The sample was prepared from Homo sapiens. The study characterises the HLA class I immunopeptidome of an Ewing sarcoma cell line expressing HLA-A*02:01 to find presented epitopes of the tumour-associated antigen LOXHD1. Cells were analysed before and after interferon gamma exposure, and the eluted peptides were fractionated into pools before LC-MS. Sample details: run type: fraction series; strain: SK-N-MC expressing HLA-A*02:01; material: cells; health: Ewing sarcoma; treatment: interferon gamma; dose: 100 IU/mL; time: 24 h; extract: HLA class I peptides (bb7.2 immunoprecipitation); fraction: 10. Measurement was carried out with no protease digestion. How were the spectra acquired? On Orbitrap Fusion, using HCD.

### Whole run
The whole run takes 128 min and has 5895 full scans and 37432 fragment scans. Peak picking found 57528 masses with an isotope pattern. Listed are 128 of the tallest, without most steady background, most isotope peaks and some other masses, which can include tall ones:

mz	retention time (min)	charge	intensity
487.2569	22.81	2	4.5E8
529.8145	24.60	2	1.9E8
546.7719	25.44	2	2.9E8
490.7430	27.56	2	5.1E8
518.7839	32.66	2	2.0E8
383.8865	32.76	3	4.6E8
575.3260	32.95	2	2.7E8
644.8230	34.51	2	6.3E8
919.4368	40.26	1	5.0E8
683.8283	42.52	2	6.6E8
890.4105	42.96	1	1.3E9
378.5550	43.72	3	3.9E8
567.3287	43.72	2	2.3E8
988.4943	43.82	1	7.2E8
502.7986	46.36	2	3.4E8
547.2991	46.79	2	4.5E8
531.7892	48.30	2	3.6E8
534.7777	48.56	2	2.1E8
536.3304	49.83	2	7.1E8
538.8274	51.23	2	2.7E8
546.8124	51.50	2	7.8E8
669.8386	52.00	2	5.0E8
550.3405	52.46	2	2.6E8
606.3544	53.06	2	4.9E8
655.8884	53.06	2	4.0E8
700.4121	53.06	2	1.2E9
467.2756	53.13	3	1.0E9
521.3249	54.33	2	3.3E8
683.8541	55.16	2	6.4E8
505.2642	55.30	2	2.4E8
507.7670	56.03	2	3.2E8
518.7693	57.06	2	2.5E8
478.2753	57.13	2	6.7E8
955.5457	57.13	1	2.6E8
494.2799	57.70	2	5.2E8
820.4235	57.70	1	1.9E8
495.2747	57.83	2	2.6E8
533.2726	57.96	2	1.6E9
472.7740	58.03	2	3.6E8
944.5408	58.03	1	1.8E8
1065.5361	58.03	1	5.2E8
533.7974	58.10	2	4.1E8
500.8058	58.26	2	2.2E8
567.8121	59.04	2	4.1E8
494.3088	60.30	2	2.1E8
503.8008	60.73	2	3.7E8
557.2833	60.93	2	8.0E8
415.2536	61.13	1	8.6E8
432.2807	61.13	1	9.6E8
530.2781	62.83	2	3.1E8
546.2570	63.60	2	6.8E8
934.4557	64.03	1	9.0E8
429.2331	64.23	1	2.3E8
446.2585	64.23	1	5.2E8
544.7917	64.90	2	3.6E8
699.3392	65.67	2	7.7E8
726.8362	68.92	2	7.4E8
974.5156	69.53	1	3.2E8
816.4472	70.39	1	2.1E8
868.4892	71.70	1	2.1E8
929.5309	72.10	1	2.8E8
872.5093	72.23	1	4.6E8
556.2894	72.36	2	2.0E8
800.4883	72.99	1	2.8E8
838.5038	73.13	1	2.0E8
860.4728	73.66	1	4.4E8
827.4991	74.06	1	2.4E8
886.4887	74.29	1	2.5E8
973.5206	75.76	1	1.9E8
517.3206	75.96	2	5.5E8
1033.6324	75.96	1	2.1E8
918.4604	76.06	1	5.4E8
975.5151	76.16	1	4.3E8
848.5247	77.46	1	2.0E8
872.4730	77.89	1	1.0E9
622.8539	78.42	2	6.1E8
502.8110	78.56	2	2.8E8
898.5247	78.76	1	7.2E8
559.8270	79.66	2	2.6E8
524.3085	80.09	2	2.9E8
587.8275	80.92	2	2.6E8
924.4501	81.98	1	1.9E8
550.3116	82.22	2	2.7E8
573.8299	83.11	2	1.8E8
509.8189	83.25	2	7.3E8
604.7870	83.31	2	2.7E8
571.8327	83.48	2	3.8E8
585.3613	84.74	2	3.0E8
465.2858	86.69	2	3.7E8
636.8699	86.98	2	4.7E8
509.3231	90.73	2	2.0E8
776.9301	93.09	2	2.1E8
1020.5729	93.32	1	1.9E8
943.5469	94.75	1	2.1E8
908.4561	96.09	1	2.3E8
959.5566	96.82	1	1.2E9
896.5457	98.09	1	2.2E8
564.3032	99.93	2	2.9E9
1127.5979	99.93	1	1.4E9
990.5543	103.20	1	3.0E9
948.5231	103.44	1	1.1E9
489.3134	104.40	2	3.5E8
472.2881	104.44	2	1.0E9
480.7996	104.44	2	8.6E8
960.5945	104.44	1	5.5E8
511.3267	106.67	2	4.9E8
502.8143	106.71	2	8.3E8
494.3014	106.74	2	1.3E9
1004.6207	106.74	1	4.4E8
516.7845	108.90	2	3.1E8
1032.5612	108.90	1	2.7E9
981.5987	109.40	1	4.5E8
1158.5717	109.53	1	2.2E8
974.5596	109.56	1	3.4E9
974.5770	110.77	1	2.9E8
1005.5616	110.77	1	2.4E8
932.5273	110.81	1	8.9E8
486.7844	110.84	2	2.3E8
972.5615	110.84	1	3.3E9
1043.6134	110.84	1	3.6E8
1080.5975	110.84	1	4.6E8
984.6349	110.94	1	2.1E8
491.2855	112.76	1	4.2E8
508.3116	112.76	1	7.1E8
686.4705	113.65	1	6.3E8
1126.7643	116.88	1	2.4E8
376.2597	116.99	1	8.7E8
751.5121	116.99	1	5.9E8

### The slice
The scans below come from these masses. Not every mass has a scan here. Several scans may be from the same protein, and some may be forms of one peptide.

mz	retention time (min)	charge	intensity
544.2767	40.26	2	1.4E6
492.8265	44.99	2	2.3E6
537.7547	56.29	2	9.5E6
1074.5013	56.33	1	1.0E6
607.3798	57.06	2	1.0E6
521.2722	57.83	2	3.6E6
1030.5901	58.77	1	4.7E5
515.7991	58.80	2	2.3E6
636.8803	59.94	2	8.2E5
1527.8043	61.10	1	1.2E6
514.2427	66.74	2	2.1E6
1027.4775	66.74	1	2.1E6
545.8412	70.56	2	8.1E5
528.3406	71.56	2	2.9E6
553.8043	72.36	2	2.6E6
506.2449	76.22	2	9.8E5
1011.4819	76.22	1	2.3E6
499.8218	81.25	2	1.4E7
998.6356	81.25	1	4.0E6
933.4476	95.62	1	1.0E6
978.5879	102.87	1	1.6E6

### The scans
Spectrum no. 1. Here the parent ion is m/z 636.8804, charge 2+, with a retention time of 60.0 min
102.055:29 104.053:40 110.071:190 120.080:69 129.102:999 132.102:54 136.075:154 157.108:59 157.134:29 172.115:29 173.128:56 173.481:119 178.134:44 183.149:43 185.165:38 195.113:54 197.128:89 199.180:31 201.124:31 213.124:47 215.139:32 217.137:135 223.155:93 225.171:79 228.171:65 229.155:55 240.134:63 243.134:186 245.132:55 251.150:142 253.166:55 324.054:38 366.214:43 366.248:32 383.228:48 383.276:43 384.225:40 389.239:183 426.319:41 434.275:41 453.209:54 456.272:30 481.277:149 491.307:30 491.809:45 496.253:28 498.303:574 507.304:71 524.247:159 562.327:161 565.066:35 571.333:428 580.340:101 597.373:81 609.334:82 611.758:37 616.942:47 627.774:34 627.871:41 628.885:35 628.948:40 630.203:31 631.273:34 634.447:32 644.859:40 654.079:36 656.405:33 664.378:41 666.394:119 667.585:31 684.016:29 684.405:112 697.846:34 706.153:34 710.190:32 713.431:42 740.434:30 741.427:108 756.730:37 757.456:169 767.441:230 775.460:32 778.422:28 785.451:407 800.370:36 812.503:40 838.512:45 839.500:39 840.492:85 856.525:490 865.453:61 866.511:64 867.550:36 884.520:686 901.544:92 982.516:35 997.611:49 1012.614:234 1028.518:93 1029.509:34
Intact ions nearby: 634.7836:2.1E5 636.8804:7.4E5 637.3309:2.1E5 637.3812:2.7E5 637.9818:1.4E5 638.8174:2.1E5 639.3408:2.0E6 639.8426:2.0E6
Candidate: RIIDVSTVKEL (0.99)
Source protein: Oligoribonuclease, mitochondrial (REXO2, Q9Y3B8)
Fragment matches:
884.520 b8
498.303 b4
856.525 a8
571.333 b10 2+
785.451 b7
1012.614 b9
767.441 b7-H2O
243.134 y2-H2O
389.239 y3
757.456 a7
562.327 b10-H2O 2+
481.277 b4-NH3
666.394 b6-H2O
684.405 b6
580.340 b5-NH3
597.373 b5
228.171 int. VK
866.511 b8-H2O
173.128 int. TV-CO
253.166 b2-NH3
132.102 y1
383.276 b3
627.871 parent-H2O 2+
384.225 b7-H2O 2+
656.405 a6
775.460 y7
366.248 b3-NH3
201.124 int. TV
102.055 E immonium

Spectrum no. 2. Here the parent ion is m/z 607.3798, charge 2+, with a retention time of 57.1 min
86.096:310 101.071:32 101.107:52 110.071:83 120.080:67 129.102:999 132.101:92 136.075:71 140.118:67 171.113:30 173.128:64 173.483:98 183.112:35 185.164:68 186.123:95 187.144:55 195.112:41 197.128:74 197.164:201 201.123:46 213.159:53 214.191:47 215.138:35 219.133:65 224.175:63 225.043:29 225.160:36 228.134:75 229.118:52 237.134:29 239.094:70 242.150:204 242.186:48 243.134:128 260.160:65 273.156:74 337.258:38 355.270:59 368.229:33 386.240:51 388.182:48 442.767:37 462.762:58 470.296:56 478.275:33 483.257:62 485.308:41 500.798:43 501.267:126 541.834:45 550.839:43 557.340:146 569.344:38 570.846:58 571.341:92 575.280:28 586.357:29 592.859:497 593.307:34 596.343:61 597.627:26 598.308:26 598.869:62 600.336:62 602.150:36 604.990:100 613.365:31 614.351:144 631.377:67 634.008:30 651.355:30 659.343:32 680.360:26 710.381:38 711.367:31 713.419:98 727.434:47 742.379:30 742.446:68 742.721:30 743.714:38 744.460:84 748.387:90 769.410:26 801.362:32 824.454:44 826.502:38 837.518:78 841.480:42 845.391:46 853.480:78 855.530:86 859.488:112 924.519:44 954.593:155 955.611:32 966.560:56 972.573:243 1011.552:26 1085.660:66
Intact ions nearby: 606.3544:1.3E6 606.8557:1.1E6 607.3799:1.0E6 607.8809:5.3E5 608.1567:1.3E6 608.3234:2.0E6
Candidate: KILDSGKIVQI (0.99)
Source protein: Bifunctional glutamate/proline--tRNA ligase (EPRS1, P07814)
Fragment matches:
86.096 L/I immonium
972.573 y9
242.150 y2-H2O
954.593 b9
614.351 b6
243.134 y2-NH3
859.488 y8
132.101 y1
855.530 b8
744.460 y7
837.518 b8-H2O
273.156 int. SGK
742.446 b7
1085.660 y10
260.160 y2
224.175 b2-H2O
598.869 parent-NH3 2+
596.343 b6-H2O
355.270 b3
470.296 b4
101.107 a1
386.240 int. SGKI
388.182 int. DSGK
242.186 b2
214.191 a2
727.434 y7-NH3
541.834 b10 2+
841.480 y8-H2O
337.258 b3-H2O
225.160 b2-NH3
478.275 y9-NH3 2+
101.071 Q immonium
586.357 a6

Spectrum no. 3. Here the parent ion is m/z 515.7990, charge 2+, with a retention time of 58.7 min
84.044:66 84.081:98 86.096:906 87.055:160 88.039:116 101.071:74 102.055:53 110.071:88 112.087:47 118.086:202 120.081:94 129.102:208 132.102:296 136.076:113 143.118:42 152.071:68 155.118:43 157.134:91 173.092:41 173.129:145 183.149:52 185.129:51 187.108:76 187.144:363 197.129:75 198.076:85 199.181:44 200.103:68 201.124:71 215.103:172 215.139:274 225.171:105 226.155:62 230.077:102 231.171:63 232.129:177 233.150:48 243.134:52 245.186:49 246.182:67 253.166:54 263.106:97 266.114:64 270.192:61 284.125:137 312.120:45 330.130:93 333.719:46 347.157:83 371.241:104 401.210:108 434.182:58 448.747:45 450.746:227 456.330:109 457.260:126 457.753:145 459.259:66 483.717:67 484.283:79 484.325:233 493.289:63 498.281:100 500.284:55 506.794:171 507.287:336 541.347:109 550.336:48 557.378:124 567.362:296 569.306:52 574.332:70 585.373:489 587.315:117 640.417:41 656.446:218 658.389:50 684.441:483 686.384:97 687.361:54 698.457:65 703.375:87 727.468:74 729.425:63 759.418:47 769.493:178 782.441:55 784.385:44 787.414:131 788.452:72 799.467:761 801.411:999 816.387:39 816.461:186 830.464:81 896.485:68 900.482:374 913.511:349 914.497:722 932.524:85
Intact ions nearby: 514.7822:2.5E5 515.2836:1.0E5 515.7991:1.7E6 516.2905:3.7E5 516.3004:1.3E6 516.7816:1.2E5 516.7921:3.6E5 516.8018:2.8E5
Candidate: RLTLTVDNV (0.99)
Source protein: Kelch-like protein 8 (KLHL8, Q9P2G9)
Fragment matches:
86.096 L/I immonium
799.467 b7
585.373 b5
684.441 b6
913.511 b8
507.287 parent-NH3 2+
567.362 b5-H2O
484.325 b4
656.446 a6
118.086 y1
232.129 y2
215.103 y2-NH3
506.794 parent-H2O 2+
87.055 N immonium
457.260 b8 2+
557.378 a5
88.039 D immonium
456.330 a4
371.241 b3
330.130 y3-NH3
347.157 y3
896.485 b8-NH3
270.192 b2
782.441 b7-NH3
253.166 b2-NH3
112.087 R-NH3 immonium
333.719 b6-H2O 2+
448.747 b8-NH3 2+

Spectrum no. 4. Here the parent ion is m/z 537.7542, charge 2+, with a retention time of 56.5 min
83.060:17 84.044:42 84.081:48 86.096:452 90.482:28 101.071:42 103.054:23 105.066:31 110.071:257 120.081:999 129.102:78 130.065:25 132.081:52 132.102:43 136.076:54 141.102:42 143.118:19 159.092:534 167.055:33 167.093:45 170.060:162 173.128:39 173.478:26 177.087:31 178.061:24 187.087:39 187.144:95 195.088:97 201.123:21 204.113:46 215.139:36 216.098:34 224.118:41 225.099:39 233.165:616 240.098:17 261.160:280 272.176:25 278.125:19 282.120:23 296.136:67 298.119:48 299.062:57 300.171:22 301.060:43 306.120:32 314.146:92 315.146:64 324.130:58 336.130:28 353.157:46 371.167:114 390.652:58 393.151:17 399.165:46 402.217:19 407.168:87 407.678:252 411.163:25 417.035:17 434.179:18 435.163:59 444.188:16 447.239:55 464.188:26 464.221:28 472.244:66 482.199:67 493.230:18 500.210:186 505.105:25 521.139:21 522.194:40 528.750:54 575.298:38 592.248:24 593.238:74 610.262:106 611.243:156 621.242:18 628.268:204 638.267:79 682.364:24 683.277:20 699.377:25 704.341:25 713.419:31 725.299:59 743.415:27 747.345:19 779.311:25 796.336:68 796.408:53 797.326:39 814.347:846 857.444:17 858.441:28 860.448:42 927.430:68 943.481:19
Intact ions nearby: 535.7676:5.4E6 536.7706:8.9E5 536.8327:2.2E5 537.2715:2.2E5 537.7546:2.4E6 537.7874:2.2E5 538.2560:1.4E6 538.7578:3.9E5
Candidate: FLWQEGHSA (0.99)
Source protein: Bifunctional glutamate/proline--tRNA ligase (EPRS1, P07814)
Fragment matches:
120.081 F immonium
814.347 y7
233.165 a2
159.092 W immonium
86.096 L/I immonium
261.160 b2
110.071 H immonium
407.678 y7 2+
628.268 y6
500.210 y5
611.243 y6-NH3
371.167 y4
610.262 y6-H2O
195.088 int. GH
314.146 y3
796.336 y7-H2O
927.430 y8
482.199 y5-H2O
296.136 y3-H2O
315.146 int. WQ
324.130 int. EGH
447.239 b3
528.750 parent-H2O 2+
353.157 y4-H2O
399.165 y7-NH3 2+
167.093 int. GH-CO
84.044 E-H2O immonium
101.071 Q immonium
797.326 y7-NH3
225.099 int. HS
575.298 b4
306.120 int. EGH-H2O
177.087 y2
464.221 y8 2+
704.341 b5
272.176 int. LW-CO
411.163 int. EGHS
282.120 int. GHS
300.171 int. LW
493.230 b8 2+
444.188 int. WQE

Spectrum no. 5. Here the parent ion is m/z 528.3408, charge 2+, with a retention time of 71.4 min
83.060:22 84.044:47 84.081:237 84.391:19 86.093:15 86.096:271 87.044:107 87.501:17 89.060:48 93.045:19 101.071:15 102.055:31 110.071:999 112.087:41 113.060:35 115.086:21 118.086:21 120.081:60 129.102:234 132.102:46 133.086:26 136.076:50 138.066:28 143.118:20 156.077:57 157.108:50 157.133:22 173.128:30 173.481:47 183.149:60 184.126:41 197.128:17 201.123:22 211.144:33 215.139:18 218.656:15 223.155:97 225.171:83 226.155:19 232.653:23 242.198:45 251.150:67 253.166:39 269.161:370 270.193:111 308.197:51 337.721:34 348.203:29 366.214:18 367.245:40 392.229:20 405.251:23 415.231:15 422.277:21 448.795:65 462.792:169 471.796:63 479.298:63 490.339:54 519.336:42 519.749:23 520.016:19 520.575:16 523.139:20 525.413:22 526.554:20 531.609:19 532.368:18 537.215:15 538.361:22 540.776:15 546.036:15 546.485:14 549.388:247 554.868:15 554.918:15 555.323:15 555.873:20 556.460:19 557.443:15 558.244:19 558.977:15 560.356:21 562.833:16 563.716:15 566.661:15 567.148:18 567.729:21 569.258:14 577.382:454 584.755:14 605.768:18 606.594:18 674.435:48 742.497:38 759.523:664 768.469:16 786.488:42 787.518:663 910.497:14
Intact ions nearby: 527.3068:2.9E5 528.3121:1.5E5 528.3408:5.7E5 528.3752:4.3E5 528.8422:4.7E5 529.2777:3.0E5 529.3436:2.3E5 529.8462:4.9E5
Candidate: RLPPLPLHI (0.99)
Source protein: Phosphatase and actin regulator 4 (PHACTR4, Q8IZ21)
Fragment matches:
110.071 H immonium
759.523 a7
787.518 b7
577.382 b5
269.161 y2
86.096 L/I immonium
549.388 a5
462.792 b8 2+
270.193 b2
251.150 y2-H2O
479.298 y4
183.149 int. LP-CO
308.197 int. LPP
674.435 b6
132.102 y1
242.198 a2
786.488 y7
519.336 parent-H2O 2+
112.087 R-NH3 immonium
367.245 b3
253.166 b2-NH3
337.721 b6 2+
211.144 int. LP
348.203 int. PLH
232.653 b4 2+
405.251 int. PPLP
560.356 b5-NH3

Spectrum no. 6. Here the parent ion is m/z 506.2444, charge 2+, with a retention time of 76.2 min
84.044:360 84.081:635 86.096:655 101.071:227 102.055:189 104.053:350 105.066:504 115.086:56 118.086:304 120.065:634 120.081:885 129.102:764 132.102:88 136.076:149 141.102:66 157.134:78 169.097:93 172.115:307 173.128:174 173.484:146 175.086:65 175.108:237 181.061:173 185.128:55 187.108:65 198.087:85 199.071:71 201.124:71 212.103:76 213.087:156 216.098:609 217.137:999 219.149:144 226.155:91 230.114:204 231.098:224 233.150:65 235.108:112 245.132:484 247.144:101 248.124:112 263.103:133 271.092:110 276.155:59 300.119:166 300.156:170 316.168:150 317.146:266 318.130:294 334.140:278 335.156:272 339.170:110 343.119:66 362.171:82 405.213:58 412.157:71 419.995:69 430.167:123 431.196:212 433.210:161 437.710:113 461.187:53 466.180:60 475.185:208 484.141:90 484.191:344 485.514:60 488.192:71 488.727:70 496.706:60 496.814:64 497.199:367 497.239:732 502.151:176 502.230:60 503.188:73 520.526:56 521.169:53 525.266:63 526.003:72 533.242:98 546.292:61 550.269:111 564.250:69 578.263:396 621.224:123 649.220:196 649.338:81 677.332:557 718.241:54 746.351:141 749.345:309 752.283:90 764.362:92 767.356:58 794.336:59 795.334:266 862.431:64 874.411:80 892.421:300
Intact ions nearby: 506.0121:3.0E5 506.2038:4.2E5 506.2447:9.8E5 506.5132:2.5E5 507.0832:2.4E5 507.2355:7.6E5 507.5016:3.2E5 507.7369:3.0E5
Candidate: MLADFVSQT (0.99)
Source protein: Rac GTPase-activating protein 1 (RACGAP1, Q9H0H5)
Fragment matches:
217.137 a2
120.081 F immonium
497.239 parent-H2O 2+
86.096 L/I immonium
120.065 y1
216.098 int. SQ
677.332 b6
245.132 b2
578.263 b5
84.044 Q-NH3 immonium
104.053 M immonium
749.345 y7-H2O
892.421 b8
318.130 y3-NH3
334.140 int. ADF
335.156 y3
317.146 y3-H2O
101.071 Q immonium
231.098 y2-NH3
431.196 b4
230.114 y2-H2O
102.055 y1-H2O
300.156 int. LAD
433.210 int. ADFV
316.168 b3
219.149 int. FV-CO
746.351 b7-H2O
263.103 int. DF
235.108 int. DF-CO
248.124 y2
550.269 a5
247.144 int. FV
169.097 int. VS-H2O
764.362 b7
198.087 int. SQ-H2O
362.171 int. DFV
649.338 a6
874.411 b8-H2O
157.134 int. LA-CO
187.108 int. VS
862.431 y8-H2O
767.356 y7
185.128 int. LA

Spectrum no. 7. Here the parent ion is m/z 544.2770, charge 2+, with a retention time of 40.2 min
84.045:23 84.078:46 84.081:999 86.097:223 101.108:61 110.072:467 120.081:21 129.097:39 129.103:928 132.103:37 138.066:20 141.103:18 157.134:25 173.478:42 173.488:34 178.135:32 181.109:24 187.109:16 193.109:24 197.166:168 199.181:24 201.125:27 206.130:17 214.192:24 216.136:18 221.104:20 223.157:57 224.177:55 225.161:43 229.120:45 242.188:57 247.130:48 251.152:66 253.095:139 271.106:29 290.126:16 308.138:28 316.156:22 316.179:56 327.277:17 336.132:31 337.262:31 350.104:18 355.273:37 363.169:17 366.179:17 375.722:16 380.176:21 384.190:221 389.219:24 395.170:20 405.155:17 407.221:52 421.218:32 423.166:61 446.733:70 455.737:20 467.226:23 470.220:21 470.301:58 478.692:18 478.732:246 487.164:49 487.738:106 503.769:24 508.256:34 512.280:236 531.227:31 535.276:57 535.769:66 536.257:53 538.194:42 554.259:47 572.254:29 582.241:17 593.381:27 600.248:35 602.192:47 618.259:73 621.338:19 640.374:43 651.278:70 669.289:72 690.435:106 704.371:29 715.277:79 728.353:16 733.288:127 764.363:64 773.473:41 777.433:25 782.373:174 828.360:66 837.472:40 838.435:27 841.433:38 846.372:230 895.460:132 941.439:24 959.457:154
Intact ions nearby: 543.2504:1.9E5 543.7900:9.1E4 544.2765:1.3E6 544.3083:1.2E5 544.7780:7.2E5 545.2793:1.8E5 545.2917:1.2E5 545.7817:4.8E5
Candidate: KLLDSM[+15.9949]HDL (0.95)
Source protein: Mineralocorticoid receptor (NR3C2, P08235)
Fragment matches:
84.081 K-NH3 immonium
110.072 H immonium
478.732 b8 2+
512.280 parent-CH4SO 2+
846.372 y7
86.097 L/I immonium
384.190 y3
782.373 y7-CH4SO
959.457 y8
895.460 y8-CH4SO
733.288 y6
715.277 y6-H2O
618.259 y5
669.289 y6-CH4SO
535.769 parent-NH3 2+
828.360 y7-H2O
101.108 a1
470.301 b4
535.276 parent-H2O 2+
242.188 b2
224.177 b2-H2O
487.164 int. DSM[+15.9949]H
247.130 y2
554.259 y5-CH4SO
229.120 y2-H2O
640.374 b6-CH4SO
225.161 b2-NH3
841.433 b7
355.273 b3
132.103 y1
600.248 y5-H2O
421.218 b7 2+
531.227 y4
337.262 b3-H2O
704.371 b6
777.433 b7-CH4SO
941.439 y8-H2O
214.192 a2
467.226 y4-CH4SO
470.220 b8-NH3 2+
350.104 int. DSM[+15.9949]
366.179 y3-H2O
327.277 a3

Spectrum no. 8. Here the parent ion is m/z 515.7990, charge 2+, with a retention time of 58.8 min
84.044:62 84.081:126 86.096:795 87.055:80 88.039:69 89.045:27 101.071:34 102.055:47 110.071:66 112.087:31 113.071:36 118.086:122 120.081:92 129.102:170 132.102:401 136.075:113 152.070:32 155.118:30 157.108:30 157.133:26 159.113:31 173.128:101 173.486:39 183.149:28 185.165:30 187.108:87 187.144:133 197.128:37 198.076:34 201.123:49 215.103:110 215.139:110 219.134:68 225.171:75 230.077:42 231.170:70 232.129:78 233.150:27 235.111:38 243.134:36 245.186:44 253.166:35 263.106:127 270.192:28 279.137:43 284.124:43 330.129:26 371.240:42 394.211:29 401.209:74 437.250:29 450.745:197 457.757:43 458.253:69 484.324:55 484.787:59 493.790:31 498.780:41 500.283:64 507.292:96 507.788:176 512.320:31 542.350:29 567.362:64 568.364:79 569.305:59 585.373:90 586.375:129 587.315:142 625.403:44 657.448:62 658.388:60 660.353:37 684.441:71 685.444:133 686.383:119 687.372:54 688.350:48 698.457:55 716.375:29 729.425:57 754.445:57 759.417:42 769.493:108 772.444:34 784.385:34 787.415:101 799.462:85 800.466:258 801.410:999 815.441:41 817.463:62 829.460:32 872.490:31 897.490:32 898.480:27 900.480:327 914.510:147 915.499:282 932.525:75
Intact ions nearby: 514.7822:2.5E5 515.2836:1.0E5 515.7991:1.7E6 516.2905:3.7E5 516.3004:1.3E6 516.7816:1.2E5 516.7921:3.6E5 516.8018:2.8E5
The same precursor as scan 3 and at about the same time. The peaks in common include that scan's b2, b3, b4, b5, b6, b7, y1 and y2.
Candidate: RLTLTVDNV (0.99)
Source protein: Kelch-like protein 8 (KLHL8, Q9P2G9)
Fragment matches:
86.096 L/I immonium
118.086 y1
215.103 y2-NH3
585.373 b5
799.462 b7
87.055 N immonium
232.129 y2
684.441 b6
88.039 D immonium
567.362 b5-H2O
484.324 b4
371.240 b3
660.353 y6
253.166 b2-NH3
112.087 R-NH3 immonium
270.192 b2
330.129 y3-NH3

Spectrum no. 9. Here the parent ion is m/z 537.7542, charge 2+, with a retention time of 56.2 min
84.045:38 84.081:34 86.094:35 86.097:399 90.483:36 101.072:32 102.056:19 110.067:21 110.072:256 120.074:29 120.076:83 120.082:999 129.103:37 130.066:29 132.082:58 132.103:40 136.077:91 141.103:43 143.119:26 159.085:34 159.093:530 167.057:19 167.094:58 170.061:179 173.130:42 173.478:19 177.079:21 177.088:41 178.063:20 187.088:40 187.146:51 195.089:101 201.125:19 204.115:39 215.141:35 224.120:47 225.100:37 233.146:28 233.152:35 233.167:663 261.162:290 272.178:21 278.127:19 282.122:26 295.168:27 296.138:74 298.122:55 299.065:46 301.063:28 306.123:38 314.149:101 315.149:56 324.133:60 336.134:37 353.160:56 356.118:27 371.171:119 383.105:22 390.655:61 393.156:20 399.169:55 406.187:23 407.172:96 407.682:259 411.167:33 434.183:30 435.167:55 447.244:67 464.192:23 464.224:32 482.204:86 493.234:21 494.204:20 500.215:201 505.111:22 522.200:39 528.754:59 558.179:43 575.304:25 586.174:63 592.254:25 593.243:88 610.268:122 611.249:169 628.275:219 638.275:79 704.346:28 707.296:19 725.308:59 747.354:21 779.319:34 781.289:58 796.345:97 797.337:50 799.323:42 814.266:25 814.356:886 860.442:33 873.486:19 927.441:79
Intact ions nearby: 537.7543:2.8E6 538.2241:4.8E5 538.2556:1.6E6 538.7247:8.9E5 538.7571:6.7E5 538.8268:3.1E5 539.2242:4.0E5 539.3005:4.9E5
The same precursor as scan 4 and at about the same time. Shared peaks include that scan's y3, y4, y5, y6, y7, y7 2+, y8 and y8 2+.
Candidate: FLWQEGHSA (0.99)
Source protein: Bifunctional glutamate/proline--tRNA ligase (EPRS1, P07814)
Fragment matches:
120.082 F immonium
814.356 y7
233.167 a2
159.093 W immonium
86.097 L/I immonium
261.162 b2
407.682 y7 2+
110.072 H immonium
628.275 y6
500.215 y5
611.249 y6-NH3
610.268 y6-H2O
371.171 y4
314.149 y3
195.089 int. GH
796.345 y7-H2O
482.204 y5-H2O
927.441 y8
296.138 y3-H2O
447.244 b3
324.133 int. EGH
528.754 parent-H2O 2+
167.094 int. GH-CO
315.149 int. WQ
353.160 y4-H2O
399.169 y7-NH3 2+
797.337 y7-NH3
177.088 y2
84.045 E-H2O immonium
306.123 int. EGH-H2O
225.100 int. HS
411.167 int. EGHS
464.224 y8 2+
101.072 Q immonium
704.346 b5
282.122 int. GHS
575.304 b4
493.234 b8 2+
102.056 E immonium

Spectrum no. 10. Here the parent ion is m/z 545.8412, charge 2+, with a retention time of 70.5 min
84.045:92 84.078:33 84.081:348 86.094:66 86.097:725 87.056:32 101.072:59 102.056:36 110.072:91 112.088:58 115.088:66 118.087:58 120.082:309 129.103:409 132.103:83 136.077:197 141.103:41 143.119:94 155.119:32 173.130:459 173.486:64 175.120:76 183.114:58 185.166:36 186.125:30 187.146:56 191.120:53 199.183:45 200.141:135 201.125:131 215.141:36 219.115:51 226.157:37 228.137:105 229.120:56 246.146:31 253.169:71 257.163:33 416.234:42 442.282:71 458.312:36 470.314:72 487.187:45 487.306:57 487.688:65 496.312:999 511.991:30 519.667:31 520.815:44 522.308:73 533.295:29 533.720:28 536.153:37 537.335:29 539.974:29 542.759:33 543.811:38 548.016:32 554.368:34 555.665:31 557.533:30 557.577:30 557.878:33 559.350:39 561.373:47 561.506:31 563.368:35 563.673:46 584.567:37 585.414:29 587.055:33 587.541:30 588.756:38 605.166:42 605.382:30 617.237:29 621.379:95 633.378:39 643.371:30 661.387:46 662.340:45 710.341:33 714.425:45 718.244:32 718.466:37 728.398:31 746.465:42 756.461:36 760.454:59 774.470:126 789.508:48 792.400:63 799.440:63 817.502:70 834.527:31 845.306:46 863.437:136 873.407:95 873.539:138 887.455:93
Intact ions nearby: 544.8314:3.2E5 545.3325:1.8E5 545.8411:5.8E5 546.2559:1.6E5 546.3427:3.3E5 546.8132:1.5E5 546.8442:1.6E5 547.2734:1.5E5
Candidate: SILRYLARV (0.99)
Source protein: Bifunctional glutamate/proline--tRNA ligase (EPRS1, P07814)
Fragment matches:
86.097 L/I immonium
173.130 a2
136.077 Y immonium
873.539 y7-NH3
201.125 b2
621.379 y5
470.314 b4
817.502 b7
760.454 y6-NH3
112.088 R-NH3 immonium
118.087 y1
183.114 b2-H2O
487.306 b8 2+
789.508 a7
746.465 b6
633.378 b5
718.466 a6
458.312 y4
257.163 y2-NH3
605.382 a5
537.335 parent-NH3 2+

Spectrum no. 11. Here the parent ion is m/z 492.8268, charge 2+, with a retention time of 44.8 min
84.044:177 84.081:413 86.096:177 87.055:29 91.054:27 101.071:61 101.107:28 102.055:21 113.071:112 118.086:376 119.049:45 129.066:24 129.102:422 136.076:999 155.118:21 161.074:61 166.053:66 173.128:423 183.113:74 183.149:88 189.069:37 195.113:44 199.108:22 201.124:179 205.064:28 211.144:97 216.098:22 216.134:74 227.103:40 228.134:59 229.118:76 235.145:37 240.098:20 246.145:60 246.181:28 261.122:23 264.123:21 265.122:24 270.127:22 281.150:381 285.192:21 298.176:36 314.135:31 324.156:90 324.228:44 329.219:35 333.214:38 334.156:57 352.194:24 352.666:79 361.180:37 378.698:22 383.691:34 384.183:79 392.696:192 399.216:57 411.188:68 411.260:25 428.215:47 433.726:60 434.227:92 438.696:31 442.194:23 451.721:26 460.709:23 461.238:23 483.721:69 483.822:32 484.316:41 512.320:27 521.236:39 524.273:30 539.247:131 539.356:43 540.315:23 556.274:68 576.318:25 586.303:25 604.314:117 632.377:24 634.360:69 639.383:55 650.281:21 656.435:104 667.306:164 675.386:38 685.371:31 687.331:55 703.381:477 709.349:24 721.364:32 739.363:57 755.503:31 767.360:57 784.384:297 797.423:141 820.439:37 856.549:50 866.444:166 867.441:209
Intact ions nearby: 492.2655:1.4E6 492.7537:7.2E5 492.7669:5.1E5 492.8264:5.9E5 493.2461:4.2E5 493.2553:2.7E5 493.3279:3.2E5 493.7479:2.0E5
Candidate: KSIPITVKV (0.35); alternatively KTVPLLSKV (0.25); alternatively none of these (0.40)
Fragment matches (top candidate):
84.081 K-NH3 immonium
118.086 y1
86.096 L/I immonium
656.435 y6
216.134 b2
856.549 y8
539.356 b5
484.316 parent-NH3 2+
329.219 b3
483.822 parent-H2O 2+
101.107 a1
246.181 y2
199.108 b2-NH3
Probably mixed in: SLPPESQQV (2+), giving b2 201.124, y2 246.145, b3 298.176, y4 461.238, b5 524.273, y6 687.331, b7 739.363, y7 784.384

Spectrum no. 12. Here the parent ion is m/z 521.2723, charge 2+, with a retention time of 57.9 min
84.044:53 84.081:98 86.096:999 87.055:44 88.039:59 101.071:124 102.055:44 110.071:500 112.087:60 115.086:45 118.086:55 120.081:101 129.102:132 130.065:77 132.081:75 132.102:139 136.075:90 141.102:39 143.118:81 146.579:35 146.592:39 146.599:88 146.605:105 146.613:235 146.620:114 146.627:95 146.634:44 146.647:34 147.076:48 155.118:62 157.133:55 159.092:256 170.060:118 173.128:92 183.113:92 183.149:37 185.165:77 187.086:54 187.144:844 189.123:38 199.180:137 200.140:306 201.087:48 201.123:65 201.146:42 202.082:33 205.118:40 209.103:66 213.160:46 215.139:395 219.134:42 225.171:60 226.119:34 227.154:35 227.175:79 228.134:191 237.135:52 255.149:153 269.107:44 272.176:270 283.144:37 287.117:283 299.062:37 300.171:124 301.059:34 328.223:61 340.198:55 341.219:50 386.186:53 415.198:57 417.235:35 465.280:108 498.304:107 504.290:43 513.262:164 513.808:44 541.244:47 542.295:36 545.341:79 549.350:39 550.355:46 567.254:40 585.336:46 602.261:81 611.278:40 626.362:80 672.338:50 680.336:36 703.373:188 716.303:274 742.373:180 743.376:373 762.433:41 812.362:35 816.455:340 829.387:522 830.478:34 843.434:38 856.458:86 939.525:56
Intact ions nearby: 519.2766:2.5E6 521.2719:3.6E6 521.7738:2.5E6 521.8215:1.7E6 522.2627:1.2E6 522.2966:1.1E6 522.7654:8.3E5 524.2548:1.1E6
Candidate: WLAETTHAL (0.95)
Source protein: Bifunctional glutamate/proline--tRNA ligase (EPRS1, P07814)
Fragment matches:
86.096 L/I immonium
110.071 H immonium
272.176 a2
159.092 W immonium
742.373 y7
132.102 y1
300.171 b2
340.198 y3
84.044 E-H2O immonium
102.055 E immonium
542.295 y5

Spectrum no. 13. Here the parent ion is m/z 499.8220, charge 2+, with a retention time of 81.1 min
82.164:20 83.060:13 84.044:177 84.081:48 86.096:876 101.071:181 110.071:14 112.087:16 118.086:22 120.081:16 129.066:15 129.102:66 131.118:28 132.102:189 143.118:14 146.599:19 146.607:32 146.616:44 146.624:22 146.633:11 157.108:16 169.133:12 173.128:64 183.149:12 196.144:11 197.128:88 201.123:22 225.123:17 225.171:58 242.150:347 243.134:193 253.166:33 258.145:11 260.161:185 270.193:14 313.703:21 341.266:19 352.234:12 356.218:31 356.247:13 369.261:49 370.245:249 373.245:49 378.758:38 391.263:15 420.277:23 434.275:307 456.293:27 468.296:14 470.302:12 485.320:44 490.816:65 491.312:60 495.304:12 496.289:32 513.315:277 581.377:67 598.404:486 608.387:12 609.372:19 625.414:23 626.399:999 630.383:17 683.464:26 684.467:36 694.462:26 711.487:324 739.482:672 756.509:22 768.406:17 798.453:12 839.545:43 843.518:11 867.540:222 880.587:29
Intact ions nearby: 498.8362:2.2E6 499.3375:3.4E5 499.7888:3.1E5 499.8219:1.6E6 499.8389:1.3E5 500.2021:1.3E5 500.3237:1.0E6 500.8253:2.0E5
Candidate: RLVSGLLQL (0.99)
Source protein: Mini-chromosome maintenance complex-binding protein (MCMBP, Q9BTE3)
Fragment matches:
626.399 b6
86.096 L/I immonium
739.482 b7
598.404 a6
242.150 y2-H2O
711.487 a7
434.275 b8 2+
513.315 b5
370.245 b7 2+
867.540 b8
243.134 y2-NH3
132.102 y1
260.161 y2
101.071 Q immonium
84.044 Q-NH3 immonium
490.816 parent-H2O 2+
491.312 parent-NH3 2+
369.261 b3
373.245 y3
485.320 a5
839.545 a8
253.166 b2-NH3
496.289 b5-NH3
356.218 y3-NH3
456.293 b4
313.703 b6 2+
341.266 a3
609.372 b6-NH3
630.383 y6
112.087 R-NH3 immonium
270.193 b2
495.304 b5-H2O
352.234 b3-NH3
608.387 b6-H2O
258.145 int. SGL

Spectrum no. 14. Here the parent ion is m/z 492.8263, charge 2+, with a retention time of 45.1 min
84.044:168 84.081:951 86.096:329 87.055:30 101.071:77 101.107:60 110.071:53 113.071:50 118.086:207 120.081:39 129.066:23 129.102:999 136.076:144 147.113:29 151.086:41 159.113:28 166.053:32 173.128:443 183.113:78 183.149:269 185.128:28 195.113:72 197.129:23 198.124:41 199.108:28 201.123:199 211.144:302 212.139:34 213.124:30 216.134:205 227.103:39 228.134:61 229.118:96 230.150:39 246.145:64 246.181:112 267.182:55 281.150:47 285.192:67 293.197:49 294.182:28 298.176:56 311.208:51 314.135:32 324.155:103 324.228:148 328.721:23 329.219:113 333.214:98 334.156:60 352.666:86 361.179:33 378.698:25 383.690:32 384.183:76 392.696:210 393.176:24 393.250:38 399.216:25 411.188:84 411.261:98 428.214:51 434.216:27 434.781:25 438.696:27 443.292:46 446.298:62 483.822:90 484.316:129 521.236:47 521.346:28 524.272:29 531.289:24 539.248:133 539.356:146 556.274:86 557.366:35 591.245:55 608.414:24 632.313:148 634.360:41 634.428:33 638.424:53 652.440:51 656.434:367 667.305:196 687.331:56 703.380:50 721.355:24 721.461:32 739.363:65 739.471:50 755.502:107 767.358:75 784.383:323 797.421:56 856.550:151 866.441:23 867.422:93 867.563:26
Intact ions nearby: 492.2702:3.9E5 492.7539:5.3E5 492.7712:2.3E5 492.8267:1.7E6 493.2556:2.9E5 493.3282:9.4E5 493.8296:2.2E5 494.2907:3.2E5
Candidate: KTVPLLSKV (0.99)
Source protein: Rac GTPase-activating protein 1 (RACGAP1, Q9H0H5)
Fragment matches:
84.081 K-NH3 immonium
656.434 y6
86.096 L/I immonium
118.086 y1
856.550 y8
324.228 int. PLL
539.356 b5
484.316 parent-NH3 2+
329.219 b3
246.181 y2
755.502 y7
411.261 int. TVPL
333.214 y3
483.822 parent-H2O 2+
446.298 y4
101.107 a1
638.424 y6-H2O
311.208 b3-H2O
652.440 b6
739.471 b7
230.150 b2
212.139 b2-H2O
634.428 b6-H2O
721.461 b7-H2O
213.124 b2-NH3
521.346 b5-H2O
867.563 b8
328.721 y6 2+
Probably mixed in: SLPPESQQV (2+), giving b2 201.123, y2 246.145, b3 298.176, b5 524.272, y6 687.331, b7 739.363, y7 784.383, b8 867.422

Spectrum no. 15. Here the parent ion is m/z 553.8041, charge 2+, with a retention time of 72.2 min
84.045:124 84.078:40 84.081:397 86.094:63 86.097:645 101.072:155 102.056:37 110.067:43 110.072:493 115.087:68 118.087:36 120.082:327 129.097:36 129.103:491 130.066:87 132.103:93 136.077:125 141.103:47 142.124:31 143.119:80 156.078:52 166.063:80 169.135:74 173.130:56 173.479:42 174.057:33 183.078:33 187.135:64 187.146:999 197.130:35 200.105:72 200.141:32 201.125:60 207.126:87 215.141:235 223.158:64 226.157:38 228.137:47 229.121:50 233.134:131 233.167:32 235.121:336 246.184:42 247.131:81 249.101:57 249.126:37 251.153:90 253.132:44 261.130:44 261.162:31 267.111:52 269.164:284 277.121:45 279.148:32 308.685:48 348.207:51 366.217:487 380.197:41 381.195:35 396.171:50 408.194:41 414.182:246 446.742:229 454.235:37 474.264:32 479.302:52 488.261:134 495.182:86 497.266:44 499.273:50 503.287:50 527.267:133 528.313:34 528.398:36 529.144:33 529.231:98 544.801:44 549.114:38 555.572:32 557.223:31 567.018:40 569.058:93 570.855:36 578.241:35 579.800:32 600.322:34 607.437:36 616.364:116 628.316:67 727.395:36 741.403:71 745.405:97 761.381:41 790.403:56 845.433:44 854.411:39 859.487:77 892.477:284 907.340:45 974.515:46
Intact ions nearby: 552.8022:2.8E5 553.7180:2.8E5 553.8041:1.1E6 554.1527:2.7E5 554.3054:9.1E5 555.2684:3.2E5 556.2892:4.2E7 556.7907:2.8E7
Candidate: TLFEHLPHI (0.99)
Source protein: Growth factor receptor-bound protein 14 (GRB14, Q14449)
Fragment matches:
187.146 a2
86.097 L/I immonium
110.072 H immonium
366.217 y3
235.121 int. PH
120.082 F immonium
269.164 y2
892.477 y7
414.182 int. FEH
215.141 b2
446.742 y7 2+
488.261 b8 2+
527.267 int. LFEH
84.045 E-H2O immonium
616.364 y5
745.405 y6
132.103 y1
251.153 y2-H2O
207.126 int. PH-CO
741.403 b6
628.316 b5
249.101 int. EH-H2O
267.111 int. EH
479.302 y4
348.207 y3-H2O
503.287 y8 2+
396.171 int. FEH-H2O
308.685 y5 2+
277.121 int. FE
544.801 parent-H2O 2+
380.197 int. EHL
249.126 int. FE-CO
102.056 E immonium
727.395 y6-H2O
197.130 b2-H2O
600.322 a5
233.167 int. LF-CO
261.162 int. LF

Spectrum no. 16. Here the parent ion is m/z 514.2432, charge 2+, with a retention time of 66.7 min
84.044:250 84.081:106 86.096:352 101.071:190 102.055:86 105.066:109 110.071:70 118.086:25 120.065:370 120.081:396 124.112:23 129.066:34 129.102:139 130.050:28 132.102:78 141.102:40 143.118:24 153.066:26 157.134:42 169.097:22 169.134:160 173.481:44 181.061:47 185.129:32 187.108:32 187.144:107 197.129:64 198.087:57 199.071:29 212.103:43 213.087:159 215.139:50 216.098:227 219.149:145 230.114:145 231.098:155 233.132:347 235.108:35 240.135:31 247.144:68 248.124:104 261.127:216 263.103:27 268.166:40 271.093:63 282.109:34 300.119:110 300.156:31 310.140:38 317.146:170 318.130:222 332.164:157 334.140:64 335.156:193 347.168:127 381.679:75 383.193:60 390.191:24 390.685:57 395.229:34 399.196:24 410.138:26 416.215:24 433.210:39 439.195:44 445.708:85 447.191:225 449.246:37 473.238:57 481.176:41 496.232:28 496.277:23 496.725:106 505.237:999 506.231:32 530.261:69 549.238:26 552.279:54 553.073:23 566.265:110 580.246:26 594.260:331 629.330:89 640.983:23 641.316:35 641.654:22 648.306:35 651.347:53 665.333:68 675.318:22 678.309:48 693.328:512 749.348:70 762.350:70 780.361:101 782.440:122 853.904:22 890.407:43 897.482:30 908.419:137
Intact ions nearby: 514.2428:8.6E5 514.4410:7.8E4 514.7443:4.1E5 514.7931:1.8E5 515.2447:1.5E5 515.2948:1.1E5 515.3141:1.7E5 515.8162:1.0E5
Relative to scan 6, the neutral mass is about 16.00 Da heavier. The peaks in common include that scan's y1, y2 and y3. Shifted by that mass: scan 6's b2 to 261.127, b3 to 332.164, b4 to 447.191, b5 to 594.260, b6 to 693.328.
Candidate: M[+15.9949]LADFVSQT (0.99)
Source protein: Rac GTPase-activating protein 1 (RACGAP1, Q9H0H5)
Fragment matches:
505.237 parent-H2O 2+
693.328 b6
120.081 F immonium
120.065 y1
86.096 L/I immonium
233.132 a2
594.260 b5
84.044 Q-NH3 immonium
216.098 int. SQ
447.191 b4
318.130 y3-NH3
261.127 b2
335.156 y3
101.071 Q immonium
317.146 y3-H2O
332.164 b3
231.098 y2-NH3
219.149 int. FV-CO
230.114 y2-H2O
908.419 b8
566.265 a5
248.124 y2
780.361 b7
629.330 b6-CH4SO
102.055 y1-H2O
762.350 b7-H2O
749.348 y7-H2O
530.261 b5-CH4SO
247.144 int. FV
665.333 a6
197.129 b2-CH4SO
334.140 int. ADF
383.193 b4-CH4SO
198.087 int. SQ-H2O
678.309 y6-H2O
890.407 b8-H2O
157.134 int. LA-CO
268.166 b3-CH4SO
433.210 int. ADFV
235.108 int. DF-CO
187.108 int. VS
185.129 int. LA
300.156 int. LAD
263.103 int. DF
416.215 y4-H2O
675.318 b6-H2O
169.097 int. VS-H2O

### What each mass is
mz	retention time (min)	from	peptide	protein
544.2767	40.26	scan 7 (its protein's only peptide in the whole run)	KLLDSM[+15.9949]HDL	NR3C2 (rests on one peptide)
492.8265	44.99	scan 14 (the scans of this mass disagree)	KTVPLLSKV	RACGAP1
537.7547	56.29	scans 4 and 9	FLWQEGHSA	EPRS1
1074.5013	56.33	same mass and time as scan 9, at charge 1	FLWQEGHSA	EPRS1
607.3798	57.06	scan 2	KILDSGKIVQI	EPRS1
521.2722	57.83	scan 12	WLAETTHAL	EPRS1
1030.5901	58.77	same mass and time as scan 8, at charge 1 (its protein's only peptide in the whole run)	RLTLTVDNV	KLHL8 (rests on one peptide)
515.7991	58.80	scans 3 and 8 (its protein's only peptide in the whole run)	RLTLTVDNV	KLHL8 (rests on one peptide)
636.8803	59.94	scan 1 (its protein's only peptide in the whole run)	RIIDVSTVKEL	REXO2 (rests on one peptide)
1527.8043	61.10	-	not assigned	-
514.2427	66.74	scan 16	M[+15.9949]LADFVSQT	RACGAP1
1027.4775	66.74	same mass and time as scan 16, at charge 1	M[+15.9949]LADFVSQT	RACGAP1
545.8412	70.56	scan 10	SILRYLARV	EPRS1
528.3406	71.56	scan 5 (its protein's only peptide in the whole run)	RLPPLPLHI	PHACTR4 (rests on one peptide)
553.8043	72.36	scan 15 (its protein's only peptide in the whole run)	TLFEHLPHI	GRB14 (rests on one peptide)
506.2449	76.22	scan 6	MLADFVSQT	RACGAP1
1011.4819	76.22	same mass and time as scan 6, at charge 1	MLADFVSQT	RACGAP1
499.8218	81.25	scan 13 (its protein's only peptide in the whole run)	RLVSGLLQL	MCMBP (rests on one peptide)
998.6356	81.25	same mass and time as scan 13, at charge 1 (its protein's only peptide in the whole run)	RLVSGLLQL	MCMBP (rests on one peptide)
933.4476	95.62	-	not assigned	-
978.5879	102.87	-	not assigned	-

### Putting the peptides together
- Scans 2, 4, 9, 10 and 12: 4 peptides of Bifunctional glutamate/proline--tRNA ligase (EPRS1, P07814). These scans cover residues 53-61, 609-617, 1167-1175 and 1435-1445 of its 1512 residues.
- Scans 6, 14 and 16: 2 peptides of Rac GTPase-activating protein 1 (RACGAP1, Q9H0H5). These scans cover residues 350-358 and 404-412 of its 632 residues.